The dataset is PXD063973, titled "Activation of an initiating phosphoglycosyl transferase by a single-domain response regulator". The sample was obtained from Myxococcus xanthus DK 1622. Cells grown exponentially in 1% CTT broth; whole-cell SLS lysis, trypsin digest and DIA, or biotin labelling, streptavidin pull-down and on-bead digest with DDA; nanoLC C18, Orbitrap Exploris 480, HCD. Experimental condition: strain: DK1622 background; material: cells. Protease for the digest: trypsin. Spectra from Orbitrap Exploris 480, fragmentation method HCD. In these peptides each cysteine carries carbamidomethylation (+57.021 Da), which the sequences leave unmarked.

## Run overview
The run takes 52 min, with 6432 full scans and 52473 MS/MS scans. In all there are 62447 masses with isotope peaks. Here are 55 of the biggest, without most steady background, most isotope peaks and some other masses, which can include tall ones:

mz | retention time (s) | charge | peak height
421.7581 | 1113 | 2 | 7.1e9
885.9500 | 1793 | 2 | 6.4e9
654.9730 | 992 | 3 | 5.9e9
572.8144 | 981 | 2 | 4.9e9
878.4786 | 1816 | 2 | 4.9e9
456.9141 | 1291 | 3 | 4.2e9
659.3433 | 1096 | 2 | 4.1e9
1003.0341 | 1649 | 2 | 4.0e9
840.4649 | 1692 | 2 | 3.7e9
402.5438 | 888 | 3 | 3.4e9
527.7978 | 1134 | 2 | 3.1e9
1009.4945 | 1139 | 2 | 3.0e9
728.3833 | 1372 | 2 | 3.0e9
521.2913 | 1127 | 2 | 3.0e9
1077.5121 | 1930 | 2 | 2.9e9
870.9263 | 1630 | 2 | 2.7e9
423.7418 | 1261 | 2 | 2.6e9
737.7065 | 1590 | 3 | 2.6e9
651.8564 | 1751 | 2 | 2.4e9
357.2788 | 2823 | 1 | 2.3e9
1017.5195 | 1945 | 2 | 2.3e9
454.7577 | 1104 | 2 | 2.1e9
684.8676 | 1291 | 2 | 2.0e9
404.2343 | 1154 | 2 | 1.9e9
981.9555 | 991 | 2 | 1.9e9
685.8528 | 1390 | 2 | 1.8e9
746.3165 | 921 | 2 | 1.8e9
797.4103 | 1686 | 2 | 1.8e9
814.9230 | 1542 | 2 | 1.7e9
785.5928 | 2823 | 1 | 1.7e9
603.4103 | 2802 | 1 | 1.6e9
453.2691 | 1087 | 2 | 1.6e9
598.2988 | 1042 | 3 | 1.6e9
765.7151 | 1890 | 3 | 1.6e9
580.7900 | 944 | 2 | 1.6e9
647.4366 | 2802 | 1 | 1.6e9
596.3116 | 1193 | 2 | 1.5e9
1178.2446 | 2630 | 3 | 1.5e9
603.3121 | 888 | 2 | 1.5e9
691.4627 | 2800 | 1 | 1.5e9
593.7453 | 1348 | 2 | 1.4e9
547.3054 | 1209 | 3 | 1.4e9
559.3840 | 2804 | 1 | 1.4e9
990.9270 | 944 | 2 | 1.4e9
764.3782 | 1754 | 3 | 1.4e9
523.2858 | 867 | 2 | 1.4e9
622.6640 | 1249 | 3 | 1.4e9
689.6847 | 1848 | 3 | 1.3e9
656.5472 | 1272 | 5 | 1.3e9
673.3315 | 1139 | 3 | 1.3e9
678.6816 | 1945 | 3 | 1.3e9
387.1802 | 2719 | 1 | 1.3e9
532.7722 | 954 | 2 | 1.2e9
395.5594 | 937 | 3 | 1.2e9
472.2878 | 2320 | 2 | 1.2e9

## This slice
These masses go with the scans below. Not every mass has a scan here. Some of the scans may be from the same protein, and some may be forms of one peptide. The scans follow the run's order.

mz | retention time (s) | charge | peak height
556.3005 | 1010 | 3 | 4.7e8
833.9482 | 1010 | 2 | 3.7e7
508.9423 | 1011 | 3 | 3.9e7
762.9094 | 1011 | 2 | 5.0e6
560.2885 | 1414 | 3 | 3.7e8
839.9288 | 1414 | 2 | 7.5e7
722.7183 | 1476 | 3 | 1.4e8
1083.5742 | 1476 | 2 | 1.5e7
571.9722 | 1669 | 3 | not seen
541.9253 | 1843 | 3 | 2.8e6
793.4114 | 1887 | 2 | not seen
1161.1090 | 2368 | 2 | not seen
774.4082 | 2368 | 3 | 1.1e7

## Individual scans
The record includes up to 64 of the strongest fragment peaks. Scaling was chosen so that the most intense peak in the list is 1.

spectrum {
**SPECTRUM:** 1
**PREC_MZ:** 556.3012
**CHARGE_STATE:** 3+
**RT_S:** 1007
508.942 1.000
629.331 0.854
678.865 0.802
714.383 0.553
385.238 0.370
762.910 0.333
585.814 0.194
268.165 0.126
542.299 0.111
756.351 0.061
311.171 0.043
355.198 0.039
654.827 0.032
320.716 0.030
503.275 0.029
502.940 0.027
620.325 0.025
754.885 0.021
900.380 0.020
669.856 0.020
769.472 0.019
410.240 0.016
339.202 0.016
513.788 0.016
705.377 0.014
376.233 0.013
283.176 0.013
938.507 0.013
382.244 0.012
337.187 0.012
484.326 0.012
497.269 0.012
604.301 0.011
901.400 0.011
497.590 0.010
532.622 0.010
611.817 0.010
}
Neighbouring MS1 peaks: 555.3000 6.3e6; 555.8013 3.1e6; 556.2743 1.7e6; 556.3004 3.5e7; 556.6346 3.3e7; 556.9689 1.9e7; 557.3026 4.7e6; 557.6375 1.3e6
Call: AAPAVSSGAADERVPLR
Probability correct: 0.99
Protein: Dihydrolipoamide acetyltransferase component of pyruvate dehydrogenase complex (MXAN_4217, Q1D4N1)
Peak identities: 508.942 y15³⁺, 629.331 y12²⁺, 678.865 y13²⁺, 714.383 y14²⁺, 385.238 y6²⁺, 762.910 y15²⁺, 585.814 y11²⁺, 268.165 int(PAV), 542.299 y10²⁺, 311.171 b4, 355.198 int(PAVS), 320.716 y5²⁺, 620.325 y12-H2O²⁺, 669.856 y13-H2O²⁺, 769.472 y6, 410.240 b5, 339.202 int(APAV), 513.788 y9²⁺, 705.377 y14-H2O²⁺, 376.233 y6-H2O²⁺, 283.176 a4, 938.507 y8-NH3, 382.244 a5, 484.326 y4, 497.269 b6, 532.622 y16³⁺

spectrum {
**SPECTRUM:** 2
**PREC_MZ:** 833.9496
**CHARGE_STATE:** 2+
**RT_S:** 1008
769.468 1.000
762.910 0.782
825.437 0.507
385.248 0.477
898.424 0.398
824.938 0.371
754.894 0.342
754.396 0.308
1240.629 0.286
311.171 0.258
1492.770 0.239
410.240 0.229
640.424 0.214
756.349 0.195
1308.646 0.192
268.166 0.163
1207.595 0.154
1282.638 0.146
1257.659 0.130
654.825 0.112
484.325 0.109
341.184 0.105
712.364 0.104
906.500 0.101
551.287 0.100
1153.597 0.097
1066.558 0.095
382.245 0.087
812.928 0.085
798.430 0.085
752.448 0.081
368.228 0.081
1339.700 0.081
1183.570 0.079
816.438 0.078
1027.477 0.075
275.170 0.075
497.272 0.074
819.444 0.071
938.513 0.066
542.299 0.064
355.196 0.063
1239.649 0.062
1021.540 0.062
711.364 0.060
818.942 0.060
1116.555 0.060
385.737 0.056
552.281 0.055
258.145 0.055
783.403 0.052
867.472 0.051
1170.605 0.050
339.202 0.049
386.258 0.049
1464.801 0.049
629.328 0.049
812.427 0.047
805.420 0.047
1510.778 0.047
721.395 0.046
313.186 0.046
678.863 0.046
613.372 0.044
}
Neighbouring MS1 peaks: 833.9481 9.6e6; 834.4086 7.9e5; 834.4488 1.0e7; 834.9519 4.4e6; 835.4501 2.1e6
Same neutral mass as scan 1, at another charge and at about the same time. Shared peaks include scan 1's b5, b6, y4, y6, y10²⁺, y12²⁺, y13²⁺ and y15²⁺.
Call: AAPAVSSGAADERVPLR
Probability correct: 0.99
Protein: Dihydrolipoamide acetyltransferase component of pyruvate dehydrogenase complex (MXAN_4217, Q1D4N1)
Peak identities: 769.468 y6, 762.910 y15²⁺, 825.437 parent-NH3²⁺, 898.424 b11, 824.938 parent-H2O²⁺, 754.894 y15-NH3²⁺ isotope, 754.396 y15-NH3²⁺, 1240.629 y12-NH3, 311.171 b4, 1492.770 b16, 410.240 b5, 640.424 y5, 268.166 int(PAV), 1282.638 b14, 1257.659 y12, 484.325 y4, 712.364 b9, 1153.597 y11-NH3, 1066.558 y10-NH3, 382.245 a5, 798.430 y16²⁺, 752.448 y6-NH3, 368.228 y3-NH3, 1339.700 y13-NH3, 1183.570 b13, 1027.477 b12, 497.272 b6, 938.513 y8-NH3, 542.299 y10²⁺, 355.196 int(PAVS), 1239.649 y12-H2O, 258.145 int(AVS), 783.403 b10, 867.472 y7-NH3, 339.202 int(APAV), 629.328 y12²⁺, 678.863 y13²⁺

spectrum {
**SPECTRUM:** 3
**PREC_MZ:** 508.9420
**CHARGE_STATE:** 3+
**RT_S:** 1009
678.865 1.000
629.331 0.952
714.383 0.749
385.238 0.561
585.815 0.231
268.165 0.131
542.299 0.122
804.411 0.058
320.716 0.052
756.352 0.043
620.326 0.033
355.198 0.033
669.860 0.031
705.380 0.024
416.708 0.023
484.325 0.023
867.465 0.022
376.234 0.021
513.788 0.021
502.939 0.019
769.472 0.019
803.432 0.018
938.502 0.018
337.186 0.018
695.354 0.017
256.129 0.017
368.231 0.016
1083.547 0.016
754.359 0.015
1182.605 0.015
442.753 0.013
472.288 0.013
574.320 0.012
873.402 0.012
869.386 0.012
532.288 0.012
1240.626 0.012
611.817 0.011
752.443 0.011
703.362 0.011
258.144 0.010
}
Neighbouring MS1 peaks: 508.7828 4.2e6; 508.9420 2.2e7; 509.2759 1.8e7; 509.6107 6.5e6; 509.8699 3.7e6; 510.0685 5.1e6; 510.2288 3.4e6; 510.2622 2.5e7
Relative to scan 1, the neutral mass is about 142.08 Da lighter. The two peak together, so the shorter may have broken off the longer in the ion source. Recurring here: scan 1's y6, y6²⁺, y9²⁺, y10²⁺, y11²⁺, y12²⁺, y13²⁺ and y14²⁺. Shifted by that mass: scan 1's b5 to 268.165 (b3 here), b6 to 355.198 (b4 here).
Call: PAVSSGAADERVPLR
Probability correct: 0.99
Protein: Dihydrolipoamide acetyltransferase component of pyruvate dehydrogenase complex (MXAN_4217, Q1D4N1)
Peak identities: 678.865 y13²⁺, 629.331 y12²⁺, 714.383 y14²⁺, 385.238 y6²⁺, 585.815 y11²⁺, 268.165 b3, 542.299 y10²⁺, 320.716 y5²⁺, 756.352 b9, 620.326 y12-H2O²⁺, 355.198 b4, 669.860 y13-H2O²⁺, 705.380 y14-H2O²⁺, 484.325 y4, 867.465 y7-NH3, 376.234 y6-H2O²⁺, 513.788 y9²⁺, 502.939 parent-H2O³⁺, 769.472 y6, 938.502 y8-NH3, 337.186 b4-H2O, 368.231 y3-NH3, 442.753 y7²⁺, 1240.626 y12-NH3, 752.443 y6-NH3, 258.144 int(AVS)

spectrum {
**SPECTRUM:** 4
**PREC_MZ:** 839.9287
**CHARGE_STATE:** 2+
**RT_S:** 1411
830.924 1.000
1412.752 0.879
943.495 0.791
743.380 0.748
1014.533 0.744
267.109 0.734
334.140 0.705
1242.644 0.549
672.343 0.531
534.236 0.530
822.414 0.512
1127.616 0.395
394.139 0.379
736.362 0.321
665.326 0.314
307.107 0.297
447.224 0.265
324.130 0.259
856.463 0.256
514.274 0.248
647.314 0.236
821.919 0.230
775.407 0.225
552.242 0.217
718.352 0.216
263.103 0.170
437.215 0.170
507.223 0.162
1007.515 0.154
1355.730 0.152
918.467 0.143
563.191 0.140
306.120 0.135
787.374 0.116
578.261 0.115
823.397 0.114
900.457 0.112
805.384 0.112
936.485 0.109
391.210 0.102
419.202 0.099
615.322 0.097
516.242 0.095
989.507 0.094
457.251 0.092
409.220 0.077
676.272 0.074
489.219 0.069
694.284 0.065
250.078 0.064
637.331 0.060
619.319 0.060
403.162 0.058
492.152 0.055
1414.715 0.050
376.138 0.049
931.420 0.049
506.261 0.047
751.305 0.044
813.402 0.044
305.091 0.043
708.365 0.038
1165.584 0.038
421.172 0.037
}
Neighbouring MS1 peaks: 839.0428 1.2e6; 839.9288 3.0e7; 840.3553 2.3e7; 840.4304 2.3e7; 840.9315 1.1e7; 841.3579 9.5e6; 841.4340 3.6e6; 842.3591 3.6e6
Call: EHGLDLASIAGTGPQGR
Probability correct: 0.99
Protein: Dihydrolipoamide acetyltransferase component of pyruvate dehydrogenase complex (MXAN_4217, Q1D4N1)
Peak identities: 830.924 parent-H2O²⁺, 1412.752 y15, 943.495 y10, 743.380 y8, 1014.533 y11, 267.109 b2, 1242.644 y13, 672.343 y7, 534.236 b5-H2O, 1127.616 y12, 736.362 b7, 665.326 b6, 324.130 b3, 856.463 y9, 514.274 y5, 647.314 b6-H2O, 775.407 y16²⁺, 552.242 b5, 718.352 b7-H2O, 437.215 b4, 1007.515 b10, 1355.730 y14, 918.467 b9-H2O, 306.120 b3-H2O, 823.397 b8, 805.384 b8-H2O, 936.485 b9, 419.202 b4-H2O, 615.322 y6, 989.507 b10-H2O, 457.251 y4, 409.220 a4, 637.331 a6, 708.365 a7, 1165.584 b12

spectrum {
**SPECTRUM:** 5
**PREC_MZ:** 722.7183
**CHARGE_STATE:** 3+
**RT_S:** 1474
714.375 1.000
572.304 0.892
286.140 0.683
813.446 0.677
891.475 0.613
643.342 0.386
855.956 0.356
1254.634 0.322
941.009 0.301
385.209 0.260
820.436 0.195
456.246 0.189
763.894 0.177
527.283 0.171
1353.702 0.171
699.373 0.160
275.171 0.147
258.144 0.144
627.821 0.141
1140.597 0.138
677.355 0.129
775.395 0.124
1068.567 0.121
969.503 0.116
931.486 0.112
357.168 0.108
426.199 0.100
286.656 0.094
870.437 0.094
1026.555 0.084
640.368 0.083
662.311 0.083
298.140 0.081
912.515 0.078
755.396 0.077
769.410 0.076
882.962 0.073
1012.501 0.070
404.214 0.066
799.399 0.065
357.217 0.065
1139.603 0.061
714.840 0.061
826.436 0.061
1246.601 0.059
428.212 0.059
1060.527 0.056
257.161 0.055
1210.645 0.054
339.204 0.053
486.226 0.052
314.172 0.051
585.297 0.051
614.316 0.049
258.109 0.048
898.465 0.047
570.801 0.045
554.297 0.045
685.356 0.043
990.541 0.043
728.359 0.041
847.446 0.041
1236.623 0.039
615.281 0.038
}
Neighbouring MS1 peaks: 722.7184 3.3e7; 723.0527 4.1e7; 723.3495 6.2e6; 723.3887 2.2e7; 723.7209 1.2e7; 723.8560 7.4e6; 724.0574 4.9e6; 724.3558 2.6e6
Call: ADVVAALEGGEKNVVAAPAEQK
Probability correct: 0.99
Protein: Dihydrolipoamide acetyltransferase component of pyruvate dehydrogenase complex (MXAN_4217, Q1D4N1)
Peak identities: 714.375 y7, 572.304 y5, 286.140 b3, 813.446 y8, 891.475 y18²⁺, 643.342 y6, 855.956 y17²⁺, 1254.634 b13, 941.009 y19²⁺, 385.209 b4, 820.436 y16²⁺, 456.246 b5, 763.894 y15²⁺, 527.283 b6, 1353.702 b14, 699.373 y14²⁺, 275.171 y2, 258.144 a3, 627.821 b13²⁺, 1140.597 b12, 677.355 b14²⁺, 426.199 int(PAEQ), 286.656 y5²⁺, 1026.555 y10, 640.368 b7, 298.140 int(PAE), 912.515 y9, 769.410 b8, 882.962 y18-NH3²⁺, 1012.501 b11, 404.214 y3, 357.217 a4, 826.436 b9, 257.161 y2-H2O, 339.204 int(VAAP), 314.172 int(DVV), 258.109 int(EQ), 570.801 b12²⁺, 554.297 y5-H2O, 990.541 y20²⁺, 847.446 y17-NH3²⁺, 1236.623 b13-H2O

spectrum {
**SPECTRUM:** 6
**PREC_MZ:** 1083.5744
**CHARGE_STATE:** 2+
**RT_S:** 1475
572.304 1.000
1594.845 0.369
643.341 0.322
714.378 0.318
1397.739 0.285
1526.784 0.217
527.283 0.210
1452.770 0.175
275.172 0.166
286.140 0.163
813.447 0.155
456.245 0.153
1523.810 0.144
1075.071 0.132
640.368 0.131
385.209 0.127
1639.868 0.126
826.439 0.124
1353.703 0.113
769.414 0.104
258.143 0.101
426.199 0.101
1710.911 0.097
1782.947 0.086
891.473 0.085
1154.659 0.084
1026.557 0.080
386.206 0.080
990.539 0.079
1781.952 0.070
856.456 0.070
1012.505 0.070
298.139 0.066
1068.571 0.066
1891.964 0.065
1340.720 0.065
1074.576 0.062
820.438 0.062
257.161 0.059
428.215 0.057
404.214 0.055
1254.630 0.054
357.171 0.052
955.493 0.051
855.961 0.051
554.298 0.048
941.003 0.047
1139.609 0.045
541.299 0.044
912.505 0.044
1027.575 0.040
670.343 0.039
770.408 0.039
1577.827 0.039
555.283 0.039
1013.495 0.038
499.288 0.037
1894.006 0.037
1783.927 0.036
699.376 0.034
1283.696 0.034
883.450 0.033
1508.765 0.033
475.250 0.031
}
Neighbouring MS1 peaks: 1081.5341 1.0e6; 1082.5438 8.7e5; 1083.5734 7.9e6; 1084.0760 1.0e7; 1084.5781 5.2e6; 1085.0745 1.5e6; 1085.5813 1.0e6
Same neutral mass as scan 5, in a different charge state and at about the same time. Recurring here: scan 5's y8, y10, y14²⁺, y16²⁺, y17²⁺, y18²⁺, y19²⁺ and y20²⁺.
Call: ADVVAALEGGEKNVVAAPAEQK
Probability correct: 0.99
Protein: Dihydrolipoamide acetyltransferase component of pyruvate dehydrogenase complex (MXAN_4217, Q1D4N1)
Peak identities: 572.304 y5, 1594.845 b17, 643.341 y6, 714.378 y7, 1397.739 y14, 1526.784 y15, 527.283 b6, 1452.770 b15, 275.172 y2, 286.140 b3, 813.447 y8, 456.245 b5, 1523.810 b16, 1075.071 parent-NH3²⁺, 640.368 b7, 385.209 b4, 1639.868 y16, 826.439 b9, 1353.703 b14, 769.414 b8, 258.143 a3, 426.199 int(PAEQ), 1710.911 y17, 1782.947 y18 isotope, 891.473 y18²⁺, 1154.659 y11, 1026.557 y10, 386.206 y3-H2O, 990.539 y20²⁺, 1781.952 y18, 856.456 y17²⁺ isotope, 1012.505 b11, 298.139 int(PAE), 1891.964 b20, 1340.720 y13, 1074.576 parent-H2O²⁺, 820.438 y16²⁺, 257.161 y2-H2O, 404.214 y3, 1254.630 b13, 855.961 y17²⁺, 554.298 y5-H2O, 941.003 y19²⁺, 1577.827 b17-NH3, 555.283 y5-NH3, 499.288 a6, 699.376 y14²⁺, 1283.696 y12, 883.450 b10, 1508.765 y15-H2O, 475.250 y4

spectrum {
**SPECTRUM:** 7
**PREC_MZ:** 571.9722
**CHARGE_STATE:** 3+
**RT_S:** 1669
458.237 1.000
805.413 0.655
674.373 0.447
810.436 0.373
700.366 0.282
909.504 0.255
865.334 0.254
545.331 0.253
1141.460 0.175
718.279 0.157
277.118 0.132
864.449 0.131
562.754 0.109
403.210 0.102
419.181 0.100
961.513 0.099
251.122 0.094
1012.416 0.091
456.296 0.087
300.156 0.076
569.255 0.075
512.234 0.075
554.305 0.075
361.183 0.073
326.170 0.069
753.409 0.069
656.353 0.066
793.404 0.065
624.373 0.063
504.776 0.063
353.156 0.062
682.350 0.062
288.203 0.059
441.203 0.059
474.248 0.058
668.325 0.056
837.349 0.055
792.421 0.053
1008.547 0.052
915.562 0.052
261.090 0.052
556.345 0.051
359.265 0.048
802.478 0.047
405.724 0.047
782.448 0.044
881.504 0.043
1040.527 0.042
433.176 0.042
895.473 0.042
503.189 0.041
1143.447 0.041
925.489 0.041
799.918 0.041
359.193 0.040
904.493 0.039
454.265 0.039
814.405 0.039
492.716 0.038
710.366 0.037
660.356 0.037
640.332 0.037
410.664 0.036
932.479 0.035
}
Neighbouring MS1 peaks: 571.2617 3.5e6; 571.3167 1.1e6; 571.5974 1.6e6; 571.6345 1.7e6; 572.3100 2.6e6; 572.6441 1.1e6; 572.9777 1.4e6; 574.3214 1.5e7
Call: KLPDLGEGVMEGELVK
Probability correct: 0.99
Protein: Dihydrolipoamide acetyltransferase component of pyruvate dehydrogenase complex (MXAN_4217, Q1D4N1)
Peak identities: 805.413 y7, 674.373 y6, 810.436 b8, 909.504 b9, 545.331 y5, 403.210 y7²⁺, 961.513 y9, 300.156 int(LGE), 569.255 int(PDLGEG), 512.234 int(PDLGE), 326.170 int(LPD), 753.409 b7, 656.353 y6-H2O, 793.404 y15²⁺, 624.373 b6, 792.421 b8-H2O, 359.265 y3, 405.724 b8²⁺, 881.504 a9, 904.493 y8, 454.265 b4

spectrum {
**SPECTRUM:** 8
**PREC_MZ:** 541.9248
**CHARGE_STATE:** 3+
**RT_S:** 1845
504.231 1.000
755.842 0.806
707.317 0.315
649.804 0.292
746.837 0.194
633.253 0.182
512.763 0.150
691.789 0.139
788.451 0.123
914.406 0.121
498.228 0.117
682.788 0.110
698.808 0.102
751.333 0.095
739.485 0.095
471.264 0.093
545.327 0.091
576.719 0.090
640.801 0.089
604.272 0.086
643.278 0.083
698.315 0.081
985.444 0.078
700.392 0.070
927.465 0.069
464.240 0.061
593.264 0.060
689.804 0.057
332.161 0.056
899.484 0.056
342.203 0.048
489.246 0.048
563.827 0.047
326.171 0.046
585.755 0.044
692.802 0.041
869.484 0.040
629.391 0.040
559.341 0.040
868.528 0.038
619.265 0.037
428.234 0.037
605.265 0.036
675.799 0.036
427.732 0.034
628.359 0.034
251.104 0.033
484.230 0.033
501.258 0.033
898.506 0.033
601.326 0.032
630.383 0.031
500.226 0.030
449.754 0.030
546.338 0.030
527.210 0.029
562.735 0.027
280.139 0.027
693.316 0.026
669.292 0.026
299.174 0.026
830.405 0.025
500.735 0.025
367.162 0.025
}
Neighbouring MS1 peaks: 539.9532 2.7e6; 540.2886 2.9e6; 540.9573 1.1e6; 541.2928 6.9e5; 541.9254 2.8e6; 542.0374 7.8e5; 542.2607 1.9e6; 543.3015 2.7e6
Call: LPDLGEGVMEGELVK, carrying a calcium ion in place of two protons (+37.947 Da) at an undetermined site
Probability correct: 0.40
Protein: Dihydrolipoamide acetyltransferase component of pyruvate dehydrogenase complex (MXAN_4217, Q1D4N1), if the peptide is right
Peak identities: 504.231 y14³⁺, 755.842 y14²⁺, 707.317 y13²⁺, 649.804 y12²⁺, 746.837 y14-H2O²⁺, 698.808 y13-NH3²⁺, 545.327 y5, 640.801 y12-H2O²⁺, 698.315 y13-H2O²⁺, 593.264 y11²⁺, 342.203 int(ELV), 326.171 b3, 500.226 y9²⁺

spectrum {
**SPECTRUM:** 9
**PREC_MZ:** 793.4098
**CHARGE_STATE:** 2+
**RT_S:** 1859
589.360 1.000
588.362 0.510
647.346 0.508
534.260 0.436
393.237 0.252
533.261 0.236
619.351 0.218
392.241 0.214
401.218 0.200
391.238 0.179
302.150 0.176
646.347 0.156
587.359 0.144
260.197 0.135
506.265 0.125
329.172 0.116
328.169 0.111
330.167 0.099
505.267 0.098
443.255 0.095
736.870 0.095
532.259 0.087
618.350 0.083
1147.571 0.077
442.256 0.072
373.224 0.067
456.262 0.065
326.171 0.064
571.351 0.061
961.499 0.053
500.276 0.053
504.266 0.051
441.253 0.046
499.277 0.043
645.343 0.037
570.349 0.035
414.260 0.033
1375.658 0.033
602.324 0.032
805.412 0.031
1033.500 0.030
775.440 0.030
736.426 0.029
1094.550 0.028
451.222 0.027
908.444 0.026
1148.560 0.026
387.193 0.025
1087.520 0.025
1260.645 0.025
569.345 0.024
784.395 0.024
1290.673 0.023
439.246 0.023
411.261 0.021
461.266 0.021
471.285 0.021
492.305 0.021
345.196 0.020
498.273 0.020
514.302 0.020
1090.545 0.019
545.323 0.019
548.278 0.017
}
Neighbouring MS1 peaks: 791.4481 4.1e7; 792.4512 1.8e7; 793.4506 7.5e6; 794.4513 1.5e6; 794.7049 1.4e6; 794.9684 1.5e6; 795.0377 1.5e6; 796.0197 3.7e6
Against scan 7, this peptide measures about 128.09 Da lighter. The peaks in common include scan 7's y5, y7 and y9. Moved by the same mass: that scan's b4 to 326.171 (b3 here).
Call: LPDLGEGVMEGELVK
Probability correct: 0.90
Protein: Dihydrolipoamide acetyltransferase component of pyruvate dehydrogenase complex (MXAN_4217, Q1D4N1)
Peak identities: 736.870 y14²⁺, 1147.571 y11, 326.171 b3, 961.499 y9, 1375.658 y13, 805.412 y7, 1260.645 y12, 784.395 parent-H2O²⁺, 471.285 y4-NH3, 1090.545 y10, 545.323 y5

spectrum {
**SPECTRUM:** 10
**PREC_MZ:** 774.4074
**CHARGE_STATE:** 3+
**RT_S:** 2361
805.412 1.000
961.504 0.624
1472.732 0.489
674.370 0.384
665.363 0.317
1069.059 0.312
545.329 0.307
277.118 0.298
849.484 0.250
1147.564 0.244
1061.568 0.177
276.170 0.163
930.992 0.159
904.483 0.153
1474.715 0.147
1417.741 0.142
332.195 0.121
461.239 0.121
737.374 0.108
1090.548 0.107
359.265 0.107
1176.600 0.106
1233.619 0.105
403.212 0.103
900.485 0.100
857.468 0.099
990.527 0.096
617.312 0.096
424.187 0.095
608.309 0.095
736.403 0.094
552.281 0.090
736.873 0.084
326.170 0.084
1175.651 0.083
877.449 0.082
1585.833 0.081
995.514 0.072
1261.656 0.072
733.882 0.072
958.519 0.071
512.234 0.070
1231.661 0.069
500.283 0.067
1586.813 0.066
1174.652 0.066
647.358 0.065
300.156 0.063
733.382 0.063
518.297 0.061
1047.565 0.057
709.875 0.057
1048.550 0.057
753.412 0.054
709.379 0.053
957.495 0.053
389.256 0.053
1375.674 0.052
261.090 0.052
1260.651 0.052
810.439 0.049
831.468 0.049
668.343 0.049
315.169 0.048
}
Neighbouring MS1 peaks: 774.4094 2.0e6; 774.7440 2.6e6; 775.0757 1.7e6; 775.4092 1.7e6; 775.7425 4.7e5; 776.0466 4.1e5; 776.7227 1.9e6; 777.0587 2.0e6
Relative to scan 7, the neutral mass is about 607.31 Da heavier. The peaks in common include scan 7's y3, y5, y6, y7, y7²⁺, y8 and y9. Shifted by that mass, divided by the ion's charge: scan 7's b4 to 1061.568 (b9 here), b6 to 1231.661 (b11 here), b8 to 1417.741 (b13 here), b8²⁺ to 709.379 (b13²⁺ here).
Call: AIFEFKLPDLGEGVMEGELVK
Probability correct: 0.99
Protein: Dihydrolipoamide acetyltransferase component of pyruvate dehydrogenase complex (MXAN_4217, Q1D4N1)
Peak identities: 805.412 y7, 961.504 y9, 1472.732 y14, 674.370 y6, 1069.059 y19²⁺, 545.329 y5, 277.118 int(FE), 849.484 b7, 1147.564 y11, 1061.568 b9, 276.170 int(FK), 930.992 y17²⁺, 904.483 y8, 1417.741 b13, 332.195 b3, 461.239 b4, 737.374 y14²⁺ isotope, 1090.548 y10, 359.265 y3, 403.212 y7²⁺, 857.468 y16²⁺, 424.187 int(FEF), 608.309 b5, 736.403 b6, 552.281 int(FEFK), 736.873 y14²⁺, 326.170 int(LPD), 1175.651 b10 isotope, 1585.833 y15, 995.514 y18²⁺, 1261.656 y12 isotope, 512.234 int(PDLGE), 1231.661 b11, 1174.652 b10, 300.156 int(LGE), 518.297 int(EFKL), 709.875 b13²⁺ isotope, 709.379 b13²⁺, 389.256 int(FKL), 1375.674 y13, 261.090 int(ME), 1260.651 y12, 831.468 b7-H2O

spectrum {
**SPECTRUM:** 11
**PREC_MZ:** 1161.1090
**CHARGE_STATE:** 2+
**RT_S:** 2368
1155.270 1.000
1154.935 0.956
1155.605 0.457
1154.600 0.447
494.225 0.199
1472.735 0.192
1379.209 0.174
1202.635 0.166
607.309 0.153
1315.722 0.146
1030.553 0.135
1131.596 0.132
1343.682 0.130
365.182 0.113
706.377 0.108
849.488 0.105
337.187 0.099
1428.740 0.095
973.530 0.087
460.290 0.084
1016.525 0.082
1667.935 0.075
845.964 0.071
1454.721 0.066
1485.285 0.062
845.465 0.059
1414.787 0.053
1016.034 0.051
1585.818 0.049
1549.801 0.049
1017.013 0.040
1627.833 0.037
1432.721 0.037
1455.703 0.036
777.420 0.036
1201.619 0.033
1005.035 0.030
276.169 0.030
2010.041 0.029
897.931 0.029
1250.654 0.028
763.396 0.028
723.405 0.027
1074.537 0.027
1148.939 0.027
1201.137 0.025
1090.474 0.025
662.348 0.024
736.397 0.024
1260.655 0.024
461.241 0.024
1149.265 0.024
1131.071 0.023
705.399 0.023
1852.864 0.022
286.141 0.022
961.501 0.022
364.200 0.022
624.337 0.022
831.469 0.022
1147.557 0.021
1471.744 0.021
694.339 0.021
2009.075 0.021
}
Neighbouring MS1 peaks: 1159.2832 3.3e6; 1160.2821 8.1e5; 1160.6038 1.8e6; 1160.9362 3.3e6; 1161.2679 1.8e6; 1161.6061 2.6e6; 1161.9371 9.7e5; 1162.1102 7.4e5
Same neutral mass as scan 10, at another charge and at about the same time. The peaks in common include that scan's b4, b6, b7, y9, y11, y12, y14 and y15.
Call: AIFEFKLPDLGEGVMEGELVK
Probability correct: 0.90
Protein: Dihydrolipoamide acetyltransferase component of pyruvate dehydrogenase complex (MXAN_4217, Q1D4N1)
Peak identities: 1472.735 y14, 1343.682 b12-NH3, 849.488 b7, 1454.721 y14-H2O, 1585.818 y15, 1455.703 y14-NH3, 736.397 b6, 1260.655 y12, 461.241 b4, 961.501 y9, 831.469 b7-H2O, 1147.557 y11

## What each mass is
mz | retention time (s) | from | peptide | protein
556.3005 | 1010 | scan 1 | AAPAVSSGAADERVPLR | Dihydrolipoamide acetyltransferase component of pyruvate dehydrogenase complex (Q1D4N1)
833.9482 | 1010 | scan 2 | AAPAVSSGAADERVPLR | Dihydrolipoamide acetyltransferase component of pyruvate dehydrogenase complex (Q1D4N1)
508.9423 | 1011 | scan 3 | PAVSSGAADERVPLR | Dihydrolipoamide acetyltransferase component of pyruvate dehydrogenase complex (Q1D4N1)
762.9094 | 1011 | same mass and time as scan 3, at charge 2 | PAVSSGAADERVPLR | Dihydrolipoamide acetyltransferase component of pyruvate dehydrogenase complex (Q1D4N1)
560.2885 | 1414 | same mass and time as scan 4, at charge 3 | EHGLDLASIAGTGPQGR | Dihydrolipoamide acetyltransferase component of pyruvate dehydrogenase complex (Q1D4N1)
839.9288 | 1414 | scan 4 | EHGLDLASIAGTGPQGR | Dihydrolipoamide acetyltransferase component of pyruvate dehydrogenase complex (Q1D4N1)
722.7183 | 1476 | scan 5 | ADVVAALEGGEKNVVAAPAEQK | Dihydrolipoamide acetyltransferase component of pyruvate dehydrogenase complex (Q1D4N1)
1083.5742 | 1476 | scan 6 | ADVVAALEGGEKNVVAAPAEQK | Dihydrolipoamide acetyltransferase component of pyruvate dehydrogenase complex (Q1D4N1)
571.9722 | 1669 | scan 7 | KLPDLGEGVMEGELVK | Dihydrolipoamide acetyltransferase component of pyruvate dehydrogenase complex (Q1D4N1)
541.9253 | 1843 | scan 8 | LPDLGEGVMEGELVK with a calcium ion in place of two protons (+37.947 Da) (unlocalised) (only a guess) | Dihydrolipoamide acetyltransferase component of pyruvate dehydrogenase complex (Q1D4N1), if the peptide is right
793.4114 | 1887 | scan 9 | LPDLGEGVMEGELVK | Dihydrolipoamide acetyltransferase component of pyruvate dehydrogenase complex (Q1D4N1)
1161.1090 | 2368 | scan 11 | AIFEFKLPDLGEGVMEGELVK | Dihydrolipoamide acetyltransferase component of pyruvate dehydrogenase complex (Q1D4N1)
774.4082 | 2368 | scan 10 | AIFEFKLPDLGEGVMEGELVK | Dihydrolipoamide acetyltransferase component of pyruvate dehydrogenase complex (Q1D4N1)

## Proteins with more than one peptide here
- Scans 1, 2, 3, 4, 5, 6, 7, 9, 10 and 11: 7 peptides of Dihydrolipoamide acetyltransferase component of pyruvate dehydrogenase complex (MXAN_4217, Q1D4N1). These scans cover residues 2-22, 128-144, 148-169 and 173-189 of its 416 residues. Scan 8 may belong here too.